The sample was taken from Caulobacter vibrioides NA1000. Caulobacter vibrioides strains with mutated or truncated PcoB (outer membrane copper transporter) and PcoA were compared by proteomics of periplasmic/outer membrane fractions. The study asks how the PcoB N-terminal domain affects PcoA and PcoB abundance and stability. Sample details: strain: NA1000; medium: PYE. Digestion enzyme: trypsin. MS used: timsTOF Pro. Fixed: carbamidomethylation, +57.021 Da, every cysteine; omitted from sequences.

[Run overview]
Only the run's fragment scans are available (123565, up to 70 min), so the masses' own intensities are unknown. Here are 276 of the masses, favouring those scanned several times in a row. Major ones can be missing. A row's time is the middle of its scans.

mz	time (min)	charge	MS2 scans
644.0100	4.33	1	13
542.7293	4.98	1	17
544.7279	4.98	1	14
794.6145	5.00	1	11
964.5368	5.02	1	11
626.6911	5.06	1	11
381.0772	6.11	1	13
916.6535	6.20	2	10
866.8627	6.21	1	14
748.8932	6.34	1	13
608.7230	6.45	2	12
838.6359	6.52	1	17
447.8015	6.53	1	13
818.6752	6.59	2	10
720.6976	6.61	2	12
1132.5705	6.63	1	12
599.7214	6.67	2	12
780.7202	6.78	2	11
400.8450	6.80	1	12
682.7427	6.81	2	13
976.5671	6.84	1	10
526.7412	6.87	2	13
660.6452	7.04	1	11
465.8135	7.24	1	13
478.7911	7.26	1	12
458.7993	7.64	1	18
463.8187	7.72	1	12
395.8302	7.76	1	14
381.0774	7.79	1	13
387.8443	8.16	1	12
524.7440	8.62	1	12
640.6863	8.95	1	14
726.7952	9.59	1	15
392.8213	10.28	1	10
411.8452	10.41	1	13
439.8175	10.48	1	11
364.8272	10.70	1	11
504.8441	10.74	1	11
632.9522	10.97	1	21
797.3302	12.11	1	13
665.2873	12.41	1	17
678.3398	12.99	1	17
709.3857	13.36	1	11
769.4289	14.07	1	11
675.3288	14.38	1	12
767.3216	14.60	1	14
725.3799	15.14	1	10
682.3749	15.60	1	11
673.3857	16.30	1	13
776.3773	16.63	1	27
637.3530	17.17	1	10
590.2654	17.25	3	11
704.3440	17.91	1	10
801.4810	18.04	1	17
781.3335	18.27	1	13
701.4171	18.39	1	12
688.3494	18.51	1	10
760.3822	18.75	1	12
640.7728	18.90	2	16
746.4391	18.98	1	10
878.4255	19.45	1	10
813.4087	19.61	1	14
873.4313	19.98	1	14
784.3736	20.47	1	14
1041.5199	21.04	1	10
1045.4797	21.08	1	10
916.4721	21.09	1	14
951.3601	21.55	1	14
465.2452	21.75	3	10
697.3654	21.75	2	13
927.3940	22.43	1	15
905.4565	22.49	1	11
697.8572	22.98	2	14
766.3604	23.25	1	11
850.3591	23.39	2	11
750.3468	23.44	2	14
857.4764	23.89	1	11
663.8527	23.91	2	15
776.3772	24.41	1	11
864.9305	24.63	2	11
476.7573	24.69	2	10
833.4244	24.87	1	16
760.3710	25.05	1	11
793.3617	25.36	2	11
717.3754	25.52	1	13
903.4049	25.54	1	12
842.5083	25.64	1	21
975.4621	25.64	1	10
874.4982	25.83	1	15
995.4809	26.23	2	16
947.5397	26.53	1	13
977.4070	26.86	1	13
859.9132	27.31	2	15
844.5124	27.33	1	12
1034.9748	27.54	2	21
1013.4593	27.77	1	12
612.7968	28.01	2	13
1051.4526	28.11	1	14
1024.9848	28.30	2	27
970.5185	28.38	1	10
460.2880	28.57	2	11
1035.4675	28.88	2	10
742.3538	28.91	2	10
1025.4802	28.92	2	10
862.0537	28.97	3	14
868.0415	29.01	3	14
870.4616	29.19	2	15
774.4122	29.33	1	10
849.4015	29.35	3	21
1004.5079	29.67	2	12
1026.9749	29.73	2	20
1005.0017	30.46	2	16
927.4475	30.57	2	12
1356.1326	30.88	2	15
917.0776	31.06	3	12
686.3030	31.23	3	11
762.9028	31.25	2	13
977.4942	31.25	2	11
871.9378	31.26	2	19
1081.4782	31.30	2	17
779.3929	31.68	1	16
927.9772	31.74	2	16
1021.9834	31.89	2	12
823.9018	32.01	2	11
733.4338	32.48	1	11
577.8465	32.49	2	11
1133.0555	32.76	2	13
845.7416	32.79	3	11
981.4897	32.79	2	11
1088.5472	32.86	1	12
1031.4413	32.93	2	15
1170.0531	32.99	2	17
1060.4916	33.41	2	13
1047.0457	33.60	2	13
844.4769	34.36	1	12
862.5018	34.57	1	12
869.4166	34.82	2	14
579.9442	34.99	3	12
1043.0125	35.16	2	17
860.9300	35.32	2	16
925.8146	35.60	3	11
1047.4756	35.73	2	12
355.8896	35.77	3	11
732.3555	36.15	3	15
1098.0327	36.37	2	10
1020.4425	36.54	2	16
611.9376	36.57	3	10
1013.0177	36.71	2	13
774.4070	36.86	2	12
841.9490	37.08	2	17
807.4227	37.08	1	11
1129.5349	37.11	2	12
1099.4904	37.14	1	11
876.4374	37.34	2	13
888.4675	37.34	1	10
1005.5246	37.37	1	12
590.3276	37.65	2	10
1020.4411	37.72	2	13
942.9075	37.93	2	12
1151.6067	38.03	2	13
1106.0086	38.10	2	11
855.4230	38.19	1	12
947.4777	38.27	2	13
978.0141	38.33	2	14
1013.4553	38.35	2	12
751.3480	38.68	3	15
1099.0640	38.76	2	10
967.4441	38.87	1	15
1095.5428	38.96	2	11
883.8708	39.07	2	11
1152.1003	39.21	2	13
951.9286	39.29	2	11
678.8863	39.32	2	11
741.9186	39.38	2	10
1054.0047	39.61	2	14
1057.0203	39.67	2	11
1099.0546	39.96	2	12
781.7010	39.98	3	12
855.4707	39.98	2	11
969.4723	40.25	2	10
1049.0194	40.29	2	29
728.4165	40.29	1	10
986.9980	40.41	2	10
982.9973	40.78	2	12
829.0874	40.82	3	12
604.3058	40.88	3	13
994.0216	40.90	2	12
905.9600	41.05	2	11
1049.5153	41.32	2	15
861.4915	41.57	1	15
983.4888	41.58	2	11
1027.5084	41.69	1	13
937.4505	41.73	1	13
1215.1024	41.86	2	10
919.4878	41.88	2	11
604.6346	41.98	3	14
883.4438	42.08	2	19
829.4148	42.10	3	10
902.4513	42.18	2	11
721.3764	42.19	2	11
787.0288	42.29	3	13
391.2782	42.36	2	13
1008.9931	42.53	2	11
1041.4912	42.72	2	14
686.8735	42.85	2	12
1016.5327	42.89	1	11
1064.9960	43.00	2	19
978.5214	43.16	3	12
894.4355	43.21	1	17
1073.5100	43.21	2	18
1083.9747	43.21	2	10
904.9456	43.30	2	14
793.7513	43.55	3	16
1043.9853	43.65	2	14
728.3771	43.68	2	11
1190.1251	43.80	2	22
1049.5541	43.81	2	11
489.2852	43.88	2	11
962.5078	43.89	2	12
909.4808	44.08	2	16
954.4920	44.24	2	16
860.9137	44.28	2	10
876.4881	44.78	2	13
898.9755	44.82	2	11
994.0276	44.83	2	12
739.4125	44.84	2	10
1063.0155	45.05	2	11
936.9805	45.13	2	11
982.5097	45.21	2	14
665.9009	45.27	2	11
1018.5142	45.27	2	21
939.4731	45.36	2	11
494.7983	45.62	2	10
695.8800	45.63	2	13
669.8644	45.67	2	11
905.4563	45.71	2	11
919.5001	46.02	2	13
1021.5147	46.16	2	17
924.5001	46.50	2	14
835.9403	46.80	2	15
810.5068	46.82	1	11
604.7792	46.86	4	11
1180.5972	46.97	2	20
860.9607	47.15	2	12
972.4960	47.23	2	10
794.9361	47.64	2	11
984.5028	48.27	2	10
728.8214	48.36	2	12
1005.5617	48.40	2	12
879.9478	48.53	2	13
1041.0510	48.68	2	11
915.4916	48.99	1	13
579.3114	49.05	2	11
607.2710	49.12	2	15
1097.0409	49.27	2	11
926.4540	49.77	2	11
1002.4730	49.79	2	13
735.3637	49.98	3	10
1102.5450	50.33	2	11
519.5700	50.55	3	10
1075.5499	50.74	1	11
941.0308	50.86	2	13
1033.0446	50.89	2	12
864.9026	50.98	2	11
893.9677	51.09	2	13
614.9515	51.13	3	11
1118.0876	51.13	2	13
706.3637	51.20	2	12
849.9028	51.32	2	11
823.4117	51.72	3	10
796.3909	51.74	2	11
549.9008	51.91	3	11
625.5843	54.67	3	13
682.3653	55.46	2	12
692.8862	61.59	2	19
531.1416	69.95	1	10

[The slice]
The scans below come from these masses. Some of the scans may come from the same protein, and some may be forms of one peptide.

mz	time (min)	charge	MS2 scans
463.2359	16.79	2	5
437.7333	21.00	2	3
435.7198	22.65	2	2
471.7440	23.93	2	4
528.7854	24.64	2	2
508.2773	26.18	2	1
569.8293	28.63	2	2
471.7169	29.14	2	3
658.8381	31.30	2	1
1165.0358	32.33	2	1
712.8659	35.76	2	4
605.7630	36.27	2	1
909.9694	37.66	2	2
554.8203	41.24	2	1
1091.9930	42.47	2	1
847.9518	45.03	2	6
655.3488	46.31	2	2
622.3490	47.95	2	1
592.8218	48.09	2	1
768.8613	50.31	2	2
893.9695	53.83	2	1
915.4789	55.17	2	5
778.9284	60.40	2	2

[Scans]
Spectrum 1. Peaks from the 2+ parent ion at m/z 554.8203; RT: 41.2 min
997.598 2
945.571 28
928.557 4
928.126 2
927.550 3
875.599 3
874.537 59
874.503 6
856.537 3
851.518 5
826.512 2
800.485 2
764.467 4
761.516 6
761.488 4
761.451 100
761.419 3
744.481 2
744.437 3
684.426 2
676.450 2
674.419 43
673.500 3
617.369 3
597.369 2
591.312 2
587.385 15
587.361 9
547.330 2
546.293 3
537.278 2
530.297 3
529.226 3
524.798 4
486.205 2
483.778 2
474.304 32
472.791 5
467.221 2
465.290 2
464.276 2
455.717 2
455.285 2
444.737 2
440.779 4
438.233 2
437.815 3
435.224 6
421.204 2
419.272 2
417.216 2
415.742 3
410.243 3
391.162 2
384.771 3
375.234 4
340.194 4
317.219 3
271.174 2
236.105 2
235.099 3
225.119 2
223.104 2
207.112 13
Suggested sequence: YALSSIVSIR, probability 99%
Source protein: Inner membrane protein (CCNA_00072, A0A0H3C2N3)
What each peak is:
375.234,y(3)
474.304,y(4)
587.385,y(5)
674.419,y(6)
761.451,y(7)
874.537,y(8)
945.571,y(9)
435.224,b(4)
271.174,y(2)-NH3
417.216,b(4)-H2O
207.112,a(2)

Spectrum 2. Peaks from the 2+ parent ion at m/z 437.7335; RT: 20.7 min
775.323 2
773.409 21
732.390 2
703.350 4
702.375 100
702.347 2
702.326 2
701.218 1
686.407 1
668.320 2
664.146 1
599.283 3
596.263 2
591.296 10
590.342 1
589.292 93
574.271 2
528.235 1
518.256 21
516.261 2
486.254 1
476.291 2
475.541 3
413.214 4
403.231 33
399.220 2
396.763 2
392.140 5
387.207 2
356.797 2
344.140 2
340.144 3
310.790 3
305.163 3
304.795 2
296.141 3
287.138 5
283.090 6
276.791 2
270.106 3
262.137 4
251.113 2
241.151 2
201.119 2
Suggested sequence: TALADVER, probability 99%
Source protein: Inner membrane protein (CCNA_00072, A0A0H3C2N3)
What each peak is:
403.231,y(3)
518.256,y(4)
589.292,y(5)
702.375,y(6)
773.409,y(7)
387.207,y(7) 2+
287.138,y(2)-NH3
399.220,internal LADV

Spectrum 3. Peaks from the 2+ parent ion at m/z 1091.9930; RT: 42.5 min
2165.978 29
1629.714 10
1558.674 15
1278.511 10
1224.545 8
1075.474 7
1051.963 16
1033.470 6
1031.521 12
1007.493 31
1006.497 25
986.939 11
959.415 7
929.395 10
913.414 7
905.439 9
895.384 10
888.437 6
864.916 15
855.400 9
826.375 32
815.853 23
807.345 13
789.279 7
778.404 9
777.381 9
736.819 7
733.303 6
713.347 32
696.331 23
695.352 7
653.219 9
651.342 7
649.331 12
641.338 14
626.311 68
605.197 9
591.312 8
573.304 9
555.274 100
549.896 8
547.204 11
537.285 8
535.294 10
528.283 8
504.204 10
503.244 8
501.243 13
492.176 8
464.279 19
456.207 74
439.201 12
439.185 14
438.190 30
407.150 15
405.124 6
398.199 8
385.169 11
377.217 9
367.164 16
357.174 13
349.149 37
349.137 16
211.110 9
Suggested sequence: Q(-nh3)VSSAVASMDSMTQQNASMVK, probability 70%
Source protein: Methyl-accepting chemotaxis protein (CCNA_03247, A0A0H3CEE6), if the peptide is right
What each peak is:
377.217,y(3)
535.294,y(5)
649.331,y(6)
777.381,y(7)
905.439,y(8)
1006.497,y(9)
986.939,y(19) 2+
211.110,b(2)
385.169,b(4)
456.207,b(5)
555.274,b(6)
626.311,b(7)
713.347,b(8)
959.415,b(10)
1278.511,b(13)
888.437,y(8)-NH3
855.400,y(16)-H2O 2+
367.164,b(4)-H2O
438.190,b(5)-H2O
439.185,b(5)-NH3
696.331,b(8)-NH3
826.375,b(9)-H2O
357.174,a(4)
1007.493,y(9) 13C

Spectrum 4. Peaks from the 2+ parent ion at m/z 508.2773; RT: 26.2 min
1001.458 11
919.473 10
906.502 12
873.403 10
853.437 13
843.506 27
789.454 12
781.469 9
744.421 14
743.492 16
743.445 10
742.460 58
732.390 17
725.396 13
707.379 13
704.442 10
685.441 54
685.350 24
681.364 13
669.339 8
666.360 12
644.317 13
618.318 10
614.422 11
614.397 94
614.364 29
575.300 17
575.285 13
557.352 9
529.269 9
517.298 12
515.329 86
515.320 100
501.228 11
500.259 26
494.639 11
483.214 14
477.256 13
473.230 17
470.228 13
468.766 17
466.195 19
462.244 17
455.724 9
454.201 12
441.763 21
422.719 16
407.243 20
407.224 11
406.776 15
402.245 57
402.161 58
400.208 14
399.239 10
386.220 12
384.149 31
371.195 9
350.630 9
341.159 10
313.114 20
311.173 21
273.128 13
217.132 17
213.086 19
Suggested sequence: DGTGAVIGGIR, probability 99%
Source protein: TonB-dependent receptor (CCNA_03574, A0A0H3CDQ6)
What each peak is:
402.245,y(4)
515.329,y(5)
614.397,y(6)
685.441,y(7)
742.460,y(8)
843.506,y(9)
402.161,b(5)
501.228,b(6)
441.763,y(10)-H2O 2+
313.114,b(4)-H2O
384.149,b(5)-H2O
483.214,b(6)-H2O

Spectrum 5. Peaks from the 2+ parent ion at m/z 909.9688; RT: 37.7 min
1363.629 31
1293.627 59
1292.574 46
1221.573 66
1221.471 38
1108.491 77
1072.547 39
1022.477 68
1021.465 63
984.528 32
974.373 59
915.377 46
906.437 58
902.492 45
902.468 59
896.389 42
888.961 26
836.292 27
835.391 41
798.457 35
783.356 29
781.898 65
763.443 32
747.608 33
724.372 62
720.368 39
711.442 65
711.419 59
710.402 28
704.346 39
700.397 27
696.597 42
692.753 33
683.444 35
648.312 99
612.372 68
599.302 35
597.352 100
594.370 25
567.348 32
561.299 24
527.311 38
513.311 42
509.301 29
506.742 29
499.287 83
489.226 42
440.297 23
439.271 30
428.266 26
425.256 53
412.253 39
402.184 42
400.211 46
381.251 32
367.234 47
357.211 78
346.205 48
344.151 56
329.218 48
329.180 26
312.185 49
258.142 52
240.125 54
Suggested sequence: VSAVVAALSDADPNYAQK, probability 99%
Source protein: Sensor protein DivL (divL, Q9RQQ9)
What each peak is:
346.205,y(3)
720.368,y(6)
835.391,y(7)
906.437,y(8)
1021.465,y(9)
1108.491,y(10)
1221.573,y(11)
1363.629,y(13)
258.142,b(3)
357.211,b(4)
527.311,b(6)
711.442,b(8)
798.457,b(9)
984.528,b(11)
329.180,y(3)-NH3
509.301,b(6)-H2O
1293.627,b(14)-NH3
329.218,a(4)
683.444,a(8)

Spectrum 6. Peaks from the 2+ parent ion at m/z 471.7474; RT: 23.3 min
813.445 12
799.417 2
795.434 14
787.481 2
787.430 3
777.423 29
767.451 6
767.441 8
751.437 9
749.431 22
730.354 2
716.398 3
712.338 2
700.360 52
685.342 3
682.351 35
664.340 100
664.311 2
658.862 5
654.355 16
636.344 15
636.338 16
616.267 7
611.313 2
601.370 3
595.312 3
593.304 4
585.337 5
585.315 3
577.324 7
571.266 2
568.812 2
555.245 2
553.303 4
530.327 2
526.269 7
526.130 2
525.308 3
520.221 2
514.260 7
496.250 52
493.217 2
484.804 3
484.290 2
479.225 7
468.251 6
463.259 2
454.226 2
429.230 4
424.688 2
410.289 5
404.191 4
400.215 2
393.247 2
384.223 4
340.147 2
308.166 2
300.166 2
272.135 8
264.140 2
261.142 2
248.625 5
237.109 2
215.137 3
Suggested sequence: ELDRPALE, probability 99%
Source protein: UPF0246 protein CCNA_03496 (CCNA_03496, B8H5B6)
What each peak is:
261.142,y(2)
429.230,y(4)
585.337,y(5)
700.360,y(6)
813.445,y(7)
514.260,b(4)
611.313,b(5)
682.351,b(6)
795.434,b(7)
340.147,b(3)-H2O
496.250,b(4)-H2O
593.304,b(5)-H2O
664.340,b(6)-H2O
777.423,b(7)-H2O
215.137,a(2)
654.355,a(6)
767.441,a(7)
272.135,internal DR

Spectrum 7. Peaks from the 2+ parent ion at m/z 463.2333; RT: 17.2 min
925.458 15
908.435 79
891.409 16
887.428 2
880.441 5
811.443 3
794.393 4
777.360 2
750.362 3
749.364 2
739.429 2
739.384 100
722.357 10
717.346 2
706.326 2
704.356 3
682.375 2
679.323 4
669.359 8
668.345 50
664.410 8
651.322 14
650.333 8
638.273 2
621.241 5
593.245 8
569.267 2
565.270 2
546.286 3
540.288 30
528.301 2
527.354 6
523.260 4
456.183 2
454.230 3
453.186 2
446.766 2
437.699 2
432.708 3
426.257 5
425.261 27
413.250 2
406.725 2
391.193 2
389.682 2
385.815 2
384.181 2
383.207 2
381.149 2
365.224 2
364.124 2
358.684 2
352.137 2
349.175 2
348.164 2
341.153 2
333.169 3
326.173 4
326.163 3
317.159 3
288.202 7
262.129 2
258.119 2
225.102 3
Suggested sequence: WAQDHLR, probability 99%
Source protein: UPF0246 protein CCNA_03496 (CCNA_03496, B8H5B6)
What each peak is:
288.202,y(2)
425.261,y(3)
540.288,y(4)
668.345,y(5)
739.384,y(6)
258.119,b(2)
638.273,b(5)
523.260,y(4)-NH3
650.333,y(5)-H2O
651.322,y(5)-NH3
326.163,y(5)-NH3 2+
722.357,y(6)-NH3
621.241,b(5)-NH3
454.230,precursor-H2O 2+
925.458,precursor
381.149,internal QDH

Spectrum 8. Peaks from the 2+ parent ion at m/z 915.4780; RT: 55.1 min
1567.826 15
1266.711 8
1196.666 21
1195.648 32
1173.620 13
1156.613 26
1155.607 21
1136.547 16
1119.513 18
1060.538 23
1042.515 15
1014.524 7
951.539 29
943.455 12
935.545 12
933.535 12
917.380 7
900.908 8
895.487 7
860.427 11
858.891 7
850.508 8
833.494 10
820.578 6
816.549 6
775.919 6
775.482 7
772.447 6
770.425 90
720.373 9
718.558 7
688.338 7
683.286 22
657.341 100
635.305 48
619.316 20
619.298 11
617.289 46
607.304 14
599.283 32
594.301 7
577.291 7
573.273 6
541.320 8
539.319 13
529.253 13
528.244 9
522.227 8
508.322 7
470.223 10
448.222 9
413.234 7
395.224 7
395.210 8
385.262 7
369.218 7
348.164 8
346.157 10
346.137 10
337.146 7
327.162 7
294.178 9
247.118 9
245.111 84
Suggested sequence: SLDFTAPQTVLPLTTPE, probability 90%
Source protein: UPF0246 protein CCNA_03496 (CCNA_03496, B8H5B6)
What each peak is:
245.111,y(2)
346.157,y(3)
657.341,y(6)
770.425,y(7)
1195.648,y(11)
1266.711,y(12)
635.305,b(6)
860.427,b(8)
1060.538,b(10)
1173.620,b(11)
617.289,b(6)-H2O
943.455,b(9)-H2O
1042.515,b(10)-H2O
1155.607,b(11)-H2O
1567.826,b(15)-H2O
607.304,a(6)
539.319,internal PQTVL
1156.613,b(11)-H2O 13C

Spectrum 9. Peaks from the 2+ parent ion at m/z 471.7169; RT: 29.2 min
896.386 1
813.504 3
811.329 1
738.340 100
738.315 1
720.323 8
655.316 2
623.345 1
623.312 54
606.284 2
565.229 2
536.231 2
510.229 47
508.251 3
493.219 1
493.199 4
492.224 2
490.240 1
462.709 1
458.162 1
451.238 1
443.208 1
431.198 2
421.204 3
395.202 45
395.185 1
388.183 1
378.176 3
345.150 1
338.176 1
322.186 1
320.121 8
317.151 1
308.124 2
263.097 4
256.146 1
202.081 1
Suggested sequence: GFDLDGYR, probability 99%
Source protein: UPF0246 protein CCNA_03496 (CCNA_03496, B8H5B6)
What each peak is:
338.176,y(2)
395.202,y(3)
510.229,y(4)
623.312,y(5)
738.340,y(6)
443.208,y(7) 2+
320.121,b(3)
378.176,y(3)-NH3
492.224,y(4)-H2O
493.199,y(4)-NH3
606.284,y(5)-NH3
720.323,y(6)-H2O
462.709,precursor-H2O 2+

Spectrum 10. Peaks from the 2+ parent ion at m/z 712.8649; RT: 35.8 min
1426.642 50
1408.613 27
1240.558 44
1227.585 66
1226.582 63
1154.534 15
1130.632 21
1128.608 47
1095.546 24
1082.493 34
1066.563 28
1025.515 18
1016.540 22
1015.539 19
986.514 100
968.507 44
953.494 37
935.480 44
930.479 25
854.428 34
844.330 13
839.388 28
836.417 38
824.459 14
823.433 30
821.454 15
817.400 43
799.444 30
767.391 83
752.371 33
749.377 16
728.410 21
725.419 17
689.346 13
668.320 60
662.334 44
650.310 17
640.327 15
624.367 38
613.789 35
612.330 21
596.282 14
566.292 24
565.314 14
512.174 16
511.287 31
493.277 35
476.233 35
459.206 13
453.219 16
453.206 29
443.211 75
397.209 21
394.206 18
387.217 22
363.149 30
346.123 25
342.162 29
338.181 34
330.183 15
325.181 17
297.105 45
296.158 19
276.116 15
Suggested sequence: VVMAGKPFGQIYD, probability 70%
Source protein: HAD superfamily sugar phosphatase (CCNA_00742, A0A0H3C7P2), if the peptide is right
What each peak is:
297.105,y(2)
839.388,y(7)
1095.546,y(10)
1226.582,y(11)
613.789,y(11) 2+
330.183,b(3)
1015.539,b(10)
1128.608,b(11)
1016.540,b(10) 13C
1227.585,y(11) 13C

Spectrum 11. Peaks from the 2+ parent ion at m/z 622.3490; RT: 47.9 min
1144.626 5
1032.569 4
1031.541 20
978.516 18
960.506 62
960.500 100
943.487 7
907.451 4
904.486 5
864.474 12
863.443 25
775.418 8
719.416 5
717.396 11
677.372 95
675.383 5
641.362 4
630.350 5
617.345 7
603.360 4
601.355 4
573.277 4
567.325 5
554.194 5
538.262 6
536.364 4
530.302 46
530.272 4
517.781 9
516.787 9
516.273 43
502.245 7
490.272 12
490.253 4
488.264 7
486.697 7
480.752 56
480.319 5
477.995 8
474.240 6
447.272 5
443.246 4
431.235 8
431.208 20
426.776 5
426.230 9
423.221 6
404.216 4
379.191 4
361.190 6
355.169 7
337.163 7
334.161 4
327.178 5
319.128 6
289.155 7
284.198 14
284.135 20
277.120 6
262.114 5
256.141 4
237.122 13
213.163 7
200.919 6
Suggested sequence: VLAPWFVAANR, probability 99%
Source protein: Inner membrane protein (CCNA_00072, A0A0H3C2N3)
What each peak is:
431.235,y(4)
530.302,y(5)
677.372,y(6)
863.443,y(7)
960.506,y(8)
480.752,y(8) 2+
1031.541,y(9)
516.273,y(9) 2+
1144.626,y(10)
213.163,b(2)
284.198,b(3)
567.325,b(5)
943.487,y(8)-NH3
431.208,internal PWF
502.245,internal APWF
530.272,internal PWFV

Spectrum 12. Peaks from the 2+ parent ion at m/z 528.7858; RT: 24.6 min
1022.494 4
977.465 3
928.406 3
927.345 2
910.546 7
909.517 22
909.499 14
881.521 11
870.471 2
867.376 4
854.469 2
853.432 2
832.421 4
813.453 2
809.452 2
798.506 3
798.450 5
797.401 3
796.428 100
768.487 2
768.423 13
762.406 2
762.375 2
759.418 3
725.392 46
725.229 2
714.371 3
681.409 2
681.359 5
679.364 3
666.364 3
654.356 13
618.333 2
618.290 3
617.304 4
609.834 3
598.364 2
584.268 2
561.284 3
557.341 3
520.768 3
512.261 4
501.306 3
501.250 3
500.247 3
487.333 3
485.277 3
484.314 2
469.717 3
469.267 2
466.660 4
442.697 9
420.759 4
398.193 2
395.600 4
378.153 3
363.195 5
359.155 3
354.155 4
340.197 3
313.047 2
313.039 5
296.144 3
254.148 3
Suggested sequence: SVRPVDAALE, probability 99%
Source protein: Conserved transmembrane protein (CCNA_02678, A0A0H3CB75)
What each peak is:
617.304,y(6)
714.371,y(7)
870.471,y(8)
485.277,y(9) 2+
654.356,b(6)
725.392,b(7)
363.195,b(7) 2+
796.428,b(8)
909.517,b(9)
853.432,y(8)-NH3
881.521,a(9)

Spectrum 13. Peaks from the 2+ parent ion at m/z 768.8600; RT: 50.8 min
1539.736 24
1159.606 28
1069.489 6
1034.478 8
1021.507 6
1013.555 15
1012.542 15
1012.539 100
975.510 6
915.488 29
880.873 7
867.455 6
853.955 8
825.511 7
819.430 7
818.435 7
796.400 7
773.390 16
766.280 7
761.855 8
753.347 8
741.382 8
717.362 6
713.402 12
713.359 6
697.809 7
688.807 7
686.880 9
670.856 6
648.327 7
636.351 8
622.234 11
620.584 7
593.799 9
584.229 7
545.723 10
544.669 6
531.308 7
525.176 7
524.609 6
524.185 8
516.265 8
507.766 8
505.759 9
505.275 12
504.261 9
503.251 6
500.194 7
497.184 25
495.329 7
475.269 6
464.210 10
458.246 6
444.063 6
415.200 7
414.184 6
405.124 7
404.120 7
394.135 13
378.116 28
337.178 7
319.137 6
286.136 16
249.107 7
Suggested sequence: MMDFPPGLSALSDR, probability 90%
Source protein: HAD superfamily sugar phosphatase (CCNA_00742, A0A0H3C7P2)
What each peak is:
648.327,y(6)
818.435,y(8)
915.488,y(9)
458.246,y(9) 2+
1012.542,y(10)
1159.606,y(11)
378.116,b(3)
525.176,b(4)
622.234,b(5)
497.184,a(4)
1013.555,y(10) 13C

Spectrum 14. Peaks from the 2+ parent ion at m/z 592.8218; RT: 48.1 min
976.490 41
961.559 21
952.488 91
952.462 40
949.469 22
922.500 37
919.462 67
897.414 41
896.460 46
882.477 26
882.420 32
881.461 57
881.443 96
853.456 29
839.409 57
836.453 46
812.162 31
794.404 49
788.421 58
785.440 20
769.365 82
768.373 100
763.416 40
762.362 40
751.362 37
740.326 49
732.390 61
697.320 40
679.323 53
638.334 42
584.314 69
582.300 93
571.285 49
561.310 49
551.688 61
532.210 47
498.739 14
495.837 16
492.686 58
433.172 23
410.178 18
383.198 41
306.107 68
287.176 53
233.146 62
Suggested sequence: LMHISDALATL, probability 98%
Source protein: UPF0246 protein CCNA_03496 (CCNA_03496, B8H5B6)
What each peak is:
233.146,y(2)
582.300,b(5)
697.320,b(6)
768.373,b(7)
881.461,b(8)
952.488,b(9)
785.440,y(8)-H2O
922.500,y(9)-H2O
679.323,b(6)-H2O
853.456,a(8)
584.314,precursor-NH3 2+

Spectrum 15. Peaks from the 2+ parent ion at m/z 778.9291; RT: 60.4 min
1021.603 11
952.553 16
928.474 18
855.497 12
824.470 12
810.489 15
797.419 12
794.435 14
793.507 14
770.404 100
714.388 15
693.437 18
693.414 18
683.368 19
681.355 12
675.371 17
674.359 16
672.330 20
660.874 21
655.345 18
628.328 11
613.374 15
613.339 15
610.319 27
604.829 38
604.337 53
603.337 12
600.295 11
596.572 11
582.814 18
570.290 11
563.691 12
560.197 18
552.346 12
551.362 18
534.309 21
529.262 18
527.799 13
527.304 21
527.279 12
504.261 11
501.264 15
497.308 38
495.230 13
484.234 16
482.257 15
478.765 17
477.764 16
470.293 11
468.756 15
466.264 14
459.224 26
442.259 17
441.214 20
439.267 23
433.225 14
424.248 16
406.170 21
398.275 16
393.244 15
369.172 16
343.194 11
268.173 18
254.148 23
Suggested sequence: TVADAAVAALAVATLAE, probability 90%
Source protein: Inner membrane protein (CCNA_00072, A0A0H3C2N3)
What each peak is:
433.225,y(4)
504.261,y(5)
603.337,y(6)
674.359,y(7)
529.262,b(6)
628.328,b(7)
770.404,b(9)
254.148,b(3)-H2O
369.172,b(4)-H2O
610.319,b(7)-H2O
681.355,b(8)-H2O
501.264,a(6)
343.194,internal AVAT

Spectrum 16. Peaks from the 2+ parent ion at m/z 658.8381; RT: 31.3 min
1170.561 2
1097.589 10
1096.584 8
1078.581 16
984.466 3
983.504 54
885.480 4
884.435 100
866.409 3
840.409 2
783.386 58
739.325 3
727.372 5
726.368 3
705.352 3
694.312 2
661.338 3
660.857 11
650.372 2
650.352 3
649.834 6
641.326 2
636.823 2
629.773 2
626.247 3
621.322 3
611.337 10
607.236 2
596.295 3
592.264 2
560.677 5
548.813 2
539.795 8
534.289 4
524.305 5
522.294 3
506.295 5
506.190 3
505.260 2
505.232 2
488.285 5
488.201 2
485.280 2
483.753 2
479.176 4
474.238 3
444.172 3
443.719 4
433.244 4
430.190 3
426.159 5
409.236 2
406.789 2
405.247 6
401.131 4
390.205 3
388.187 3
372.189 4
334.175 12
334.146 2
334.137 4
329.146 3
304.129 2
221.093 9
Suggested sequence: GYLVTGDSTYLK, probability 99%
Source protein: Methyl-accepting chemotaxis protein (CCNA_03247, A0A0H3CEE6)
What each peak is:
524.305,y(4)
611.337,y(5)
726.368,y(6)
783.386,y(7)
884.435,y(8)
983.504,y(9)
1096.584,y(10)
221.093,b(2)
334.175,b(3)
433.244,b(4)
534.289,b(5)
1170.561,b(11)
405.247,y(3)-H2O
506.295,y(4)-H2O
1078.581,y(10)-H2O
539.795,y(10)-H2O 2+
621.322,y(11)-H2O 2+
649.834,precursor-H2O 2+
1097.589,y(10) 13C

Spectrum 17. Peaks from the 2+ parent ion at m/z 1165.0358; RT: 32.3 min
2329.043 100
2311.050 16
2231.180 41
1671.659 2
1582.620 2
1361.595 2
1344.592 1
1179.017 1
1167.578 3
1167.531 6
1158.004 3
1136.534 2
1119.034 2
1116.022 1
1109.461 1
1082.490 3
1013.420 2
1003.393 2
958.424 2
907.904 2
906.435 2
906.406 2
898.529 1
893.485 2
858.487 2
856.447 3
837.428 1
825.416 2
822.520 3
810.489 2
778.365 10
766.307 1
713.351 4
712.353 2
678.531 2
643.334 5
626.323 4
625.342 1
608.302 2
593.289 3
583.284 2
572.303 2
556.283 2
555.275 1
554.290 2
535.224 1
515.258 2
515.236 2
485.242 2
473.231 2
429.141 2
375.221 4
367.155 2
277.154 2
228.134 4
Suggested sequence: QVSSAVASMDSMTQQNASMVKE, probability 90%
Source protein: Methyl-accepting chemotaxis protein (CCNA_03247, A0A0H3CEE6)
What each peak is:
375.221,y(3)
593.289,y(5)
778.365,y(7)
906.435,y(8)
228.134,b(2)
473.231,b(5)
572.303,b(6)
643.334,b(7)
1582.620,y(14)-NH3
554.290,b(6)-H2O
555.275,b(6)-NH3
626.323,b(7)-NH3
712.353,b(8)-H2O
713.351,b(8)-NH3
958.424,b(10)-H2O
1082.490,b(21)-H2O 2+

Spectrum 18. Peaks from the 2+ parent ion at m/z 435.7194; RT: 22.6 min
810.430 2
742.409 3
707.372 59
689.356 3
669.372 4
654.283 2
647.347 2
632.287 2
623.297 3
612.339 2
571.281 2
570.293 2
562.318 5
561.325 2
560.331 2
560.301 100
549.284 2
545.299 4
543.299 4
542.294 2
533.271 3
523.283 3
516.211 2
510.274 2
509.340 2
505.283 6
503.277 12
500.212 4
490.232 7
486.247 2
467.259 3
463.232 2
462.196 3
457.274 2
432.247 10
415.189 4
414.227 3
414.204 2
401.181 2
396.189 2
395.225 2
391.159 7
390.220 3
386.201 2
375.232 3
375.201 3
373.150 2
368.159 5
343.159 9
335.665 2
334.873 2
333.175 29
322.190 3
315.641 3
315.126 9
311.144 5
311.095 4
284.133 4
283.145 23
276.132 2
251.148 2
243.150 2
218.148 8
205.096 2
Suggested sequence: YFGAVDAK, probability 99%
Source protein: UPF0246 protein CCNA_03496 (CCNA_03496, B8H5B6)
What each peak is:
218.148,y(2)
333.175,y(3)
432.247,y(4)
503.277,y(5)
560.301,y(6)
707.372,y(7)
311.144,b(2)
368.159,b(3)
414.227,y(4)-H2O
486.247,y(5)-NH3
542.294,y(6)-H2O
689.356,y(7)-H2O
283.145,a(2)
205.096,internal FG
276.132,internal FGA
343.159,internal GAVD
375.201,internal FGAV

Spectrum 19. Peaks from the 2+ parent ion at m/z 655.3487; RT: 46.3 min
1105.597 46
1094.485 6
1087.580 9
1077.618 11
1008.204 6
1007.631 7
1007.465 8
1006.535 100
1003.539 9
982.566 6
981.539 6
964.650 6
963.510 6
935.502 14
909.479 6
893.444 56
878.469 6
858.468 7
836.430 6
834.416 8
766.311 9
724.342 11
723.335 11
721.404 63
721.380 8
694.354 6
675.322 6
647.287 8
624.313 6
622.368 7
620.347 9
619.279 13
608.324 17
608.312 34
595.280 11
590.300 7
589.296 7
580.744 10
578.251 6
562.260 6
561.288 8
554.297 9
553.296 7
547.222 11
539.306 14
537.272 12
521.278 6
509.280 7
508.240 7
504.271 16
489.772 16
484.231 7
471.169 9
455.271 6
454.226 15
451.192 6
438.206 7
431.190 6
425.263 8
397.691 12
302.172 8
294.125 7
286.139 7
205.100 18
Suggested sequence: AVGATHAIGDLVW, probability 99%
Source protein: HAD superfamily sugar phosphatase (CCNA_00742, A0A0H3C7P2)
What each peak is:
205.100,y(1)
589.296,y(5)
537.272,b(6)
608.312,b(7)
721.404,b(8)
893.444,b(10)
1006.535,b(11)
1105.597,b(12)
553.296,b(12) 2+
561.288,y(11)-H2O 2+
590.300,b(7)-H2O
1087.580,b(12)-H2O
509.280,a(6)
286.139,internal IGD

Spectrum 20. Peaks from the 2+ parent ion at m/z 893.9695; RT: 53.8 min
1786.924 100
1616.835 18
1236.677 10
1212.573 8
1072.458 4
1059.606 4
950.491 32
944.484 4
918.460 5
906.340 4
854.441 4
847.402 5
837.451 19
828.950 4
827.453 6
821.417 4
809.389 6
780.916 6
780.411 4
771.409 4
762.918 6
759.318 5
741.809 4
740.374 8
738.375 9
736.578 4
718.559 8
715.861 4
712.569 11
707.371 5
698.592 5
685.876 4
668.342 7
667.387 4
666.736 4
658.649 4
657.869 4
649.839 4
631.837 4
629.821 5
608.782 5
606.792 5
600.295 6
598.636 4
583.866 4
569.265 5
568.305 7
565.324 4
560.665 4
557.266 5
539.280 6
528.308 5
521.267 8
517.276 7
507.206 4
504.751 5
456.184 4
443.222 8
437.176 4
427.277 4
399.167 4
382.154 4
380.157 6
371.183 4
Suggested sequence: AVGPDGQLVPDAVHALLD, probability 75%
Source protein: HAD superfamily sugar phosphatase (CCNA_00742, A0A0H3C7P2), if the peptide is right
What each peak is:
568.305,y(5)
667.387,y(6)
950.491,y(9)
780.411,y(15) 2+
1616.835,y(16)
738.375,b(8)
837.451,b(9)
827.453,b(17) 2+
771.409,y(15)-H2O 2+
780.916,y(15) 2+ 13C

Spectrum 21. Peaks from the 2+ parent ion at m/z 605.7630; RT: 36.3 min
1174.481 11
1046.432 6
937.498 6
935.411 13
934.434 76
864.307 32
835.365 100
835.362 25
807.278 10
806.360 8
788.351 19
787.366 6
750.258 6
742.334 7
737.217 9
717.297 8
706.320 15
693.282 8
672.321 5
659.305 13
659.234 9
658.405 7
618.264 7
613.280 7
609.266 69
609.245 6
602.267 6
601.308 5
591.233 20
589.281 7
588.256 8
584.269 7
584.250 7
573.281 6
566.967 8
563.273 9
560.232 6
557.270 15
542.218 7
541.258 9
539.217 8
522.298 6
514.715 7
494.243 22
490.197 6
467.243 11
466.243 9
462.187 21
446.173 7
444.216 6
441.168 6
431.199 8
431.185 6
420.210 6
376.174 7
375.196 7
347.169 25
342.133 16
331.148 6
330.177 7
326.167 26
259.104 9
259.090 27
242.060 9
Suggested sequence: FQAFDPEVEE, probability 99%
Source protein: UPF0246 protein CCNA_03496 (CCNA_03496, B8H5B6)
What each peak is:
376.174,y(3)
602.267,y(5)
717.297,y(6)
935.411,y(8)
347.169,b(3)
494.243,b(4)
609.266,b(5)
706.320,b(6)
835.362,b(7)
934.434,b(8)
259.090,y(2)-H2O
584.250,y(5)-H2O
259.104,b(2)-NH3
1046.432,b(9)-NH3
466.243,a(4)
342.133,internal DPE

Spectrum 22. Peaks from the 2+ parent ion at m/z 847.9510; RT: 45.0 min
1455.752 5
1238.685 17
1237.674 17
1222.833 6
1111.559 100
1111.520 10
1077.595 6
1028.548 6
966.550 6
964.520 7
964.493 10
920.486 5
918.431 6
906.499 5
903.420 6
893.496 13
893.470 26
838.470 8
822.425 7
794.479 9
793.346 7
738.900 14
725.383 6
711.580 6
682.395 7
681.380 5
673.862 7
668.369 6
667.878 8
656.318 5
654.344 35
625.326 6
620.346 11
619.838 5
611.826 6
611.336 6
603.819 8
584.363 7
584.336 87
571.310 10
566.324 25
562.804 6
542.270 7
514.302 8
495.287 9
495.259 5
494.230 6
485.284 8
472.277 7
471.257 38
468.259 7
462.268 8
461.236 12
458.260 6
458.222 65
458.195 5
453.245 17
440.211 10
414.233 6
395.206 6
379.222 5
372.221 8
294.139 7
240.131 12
Suggested sequence: VAASAALPLESNLPAAAE, probability 90%
Source protein: Inner membrane protein (CCNA_00072, A0A0H3C2N3)
What each peak is:
458.222,y(5)
571.310,y(6)
1111.559,y(11)
471.257,b(6)
584.336,b(7)
681.380,b(8)
794.479,b(9)
1237.674,b(13)
440.211,y(5)-H2O
453.245,b(6)-H2O
566.324,b(7)-H2O
240.131,internal PAA
654.344,internal PLESNL
1238.685,b(13) 13C

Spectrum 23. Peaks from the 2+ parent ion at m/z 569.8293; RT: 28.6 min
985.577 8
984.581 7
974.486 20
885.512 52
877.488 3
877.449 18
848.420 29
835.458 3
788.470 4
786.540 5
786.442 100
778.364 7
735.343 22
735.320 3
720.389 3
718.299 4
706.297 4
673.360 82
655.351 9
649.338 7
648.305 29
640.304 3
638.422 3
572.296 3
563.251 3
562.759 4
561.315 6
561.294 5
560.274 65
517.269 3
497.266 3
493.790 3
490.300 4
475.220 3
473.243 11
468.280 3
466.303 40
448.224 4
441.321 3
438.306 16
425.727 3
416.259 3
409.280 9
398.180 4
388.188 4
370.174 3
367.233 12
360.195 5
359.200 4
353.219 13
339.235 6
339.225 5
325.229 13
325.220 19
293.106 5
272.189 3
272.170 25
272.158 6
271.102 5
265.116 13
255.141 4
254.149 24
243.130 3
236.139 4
Suggested sequence: GPVVLISNSPR, probability 99%
Source protein: HAD superfamily sugar phosphatase (CCNA_00742, A0A0H3C7P2)
What each peak is:
272.170,y(2)
359.200,y(3)
473.243,y(4)
560.274,y(5)
673.360,y(6)
786.442,y(7)
885.512,y(8)
984.581,y(9)
254.149,b(3)
353.219,b(4)
466.303,b(5)
255.141,y(2)-NH3
655.351,y(6)-H2O
236.139,b(3)-H2O
325.220,a(4)
438.306,a(5)
561.315,precursor-NH3 2+
409.280,internal PVVL
985.577,y(9) 13C

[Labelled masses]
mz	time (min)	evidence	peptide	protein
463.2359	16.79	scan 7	WAQDHLR	CCNA_03496
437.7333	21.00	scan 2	TALADVER	Inner membrane protein (A0A0H3C2N3)
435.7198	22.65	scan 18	YFGAVDAK	CCNA_03496
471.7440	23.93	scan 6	ELDRPALE	CCNA_03496
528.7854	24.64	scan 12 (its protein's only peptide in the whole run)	SVRPVDAALE	Conserved transmembrane protein (A0A0H3CB75) (rests on one peptide)
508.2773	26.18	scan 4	DGTGAVIGGIR	TonB-dependent receptor (A0A0H3CDQ6)
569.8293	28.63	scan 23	GPVVLISNSPR	HAD superfamily sugar phosphatase (A0A0H3C7P2)
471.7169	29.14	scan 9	GFDLDGYR	CCNA_03496
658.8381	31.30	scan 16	GYLVTGDSTYLK	Methyl-accepting chemotaxis protein (A0A0H3CEE6)
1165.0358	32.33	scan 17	QVSSAVASMDSMTQQNASMVKE	Methyl-accepting chemotaxis protein (A0A0H3CEE6)
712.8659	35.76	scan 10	VVMAGKPFGQIYD (uncertain)	HAD superfamily sugar phosphatase (A0A0H3C7P2), if the peptide is right
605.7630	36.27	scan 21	FQAFDPEVEE	CCNA_03496
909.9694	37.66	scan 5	VSAVVAALSDADPNYAQK	divL
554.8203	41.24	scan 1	YALSSIVSIR	Inner membrane protein (A0A0H3C2N3)
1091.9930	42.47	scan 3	Q(-nh3)VSSAVASMDSMTQQNASMVK (uncertain)	Methyl-accepting chemotaxis protein (A0A0H3CEE6), if the peptide is right
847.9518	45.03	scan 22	VAASAALPLESNLPAAAE	Inner membrane protein (A0A0H3C2N3)
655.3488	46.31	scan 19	AVGATHAIGDLVW	HAD superfamily sugar phosphatase (A0A0H3C7P2)
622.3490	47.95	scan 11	VLAPWFVAANR	Inner membrane protein (A0A0H3C2N3)
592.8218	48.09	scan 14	LMHISDALATL	CCNA_03496
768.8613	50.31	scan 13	MMDFPPGLSALSDR	HAD superfamily sugar phosphatase (A0A0H3C7P2)
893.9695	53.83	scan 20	AVGPDGQLVPDAVHALLD (uncertain)	HAD superfamily sugar phosphatase (A0A0H3C7P2), if the peptide is right
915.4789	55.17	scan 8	SLDFTAPQTVLPLTTPE	CCNA_03496
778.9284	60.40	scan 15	TVADAAVAALAVATLAE	Inner membrane protein (A0A0H3C2N3)

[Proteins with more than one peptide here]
- Scans 1, 2, 11, 15 and 22: 5 peptides of Inner membrane protein (CCNA_00072, A0A0H3C2N3). These scans cover residues 78-103, 117-133, 205-214 and 257-267 of its 298 residues.
- Scans 6, 7, 8, 9, 14, 18 and 21: 7 peptides of UPF0246 protein CCNA_03496 (CCNA_03496, B8H5B6). These scans cover residues 10-26, 49-59, 64-73, 93-107, 173-180 and 230-237 of its 255 residues.
- Scans 13, 19 and 23: 3 peptides of HAD superfamily sugar phosphatase (CCNA_00742, A0A0H3C7P2). These scans cover residues 1-14, 48-58 and 274-286 of its 286 residues. Scans 10 and 20 may belong here too.
- Scans 16 and 17: 2 peptides of Methyl-accepting chemotaxis protein (CCNA_03247, A0A0H3CEE6). These scans cover residues 74-85 and 545-566 of its 613 residues. Scan 3 may belong here too.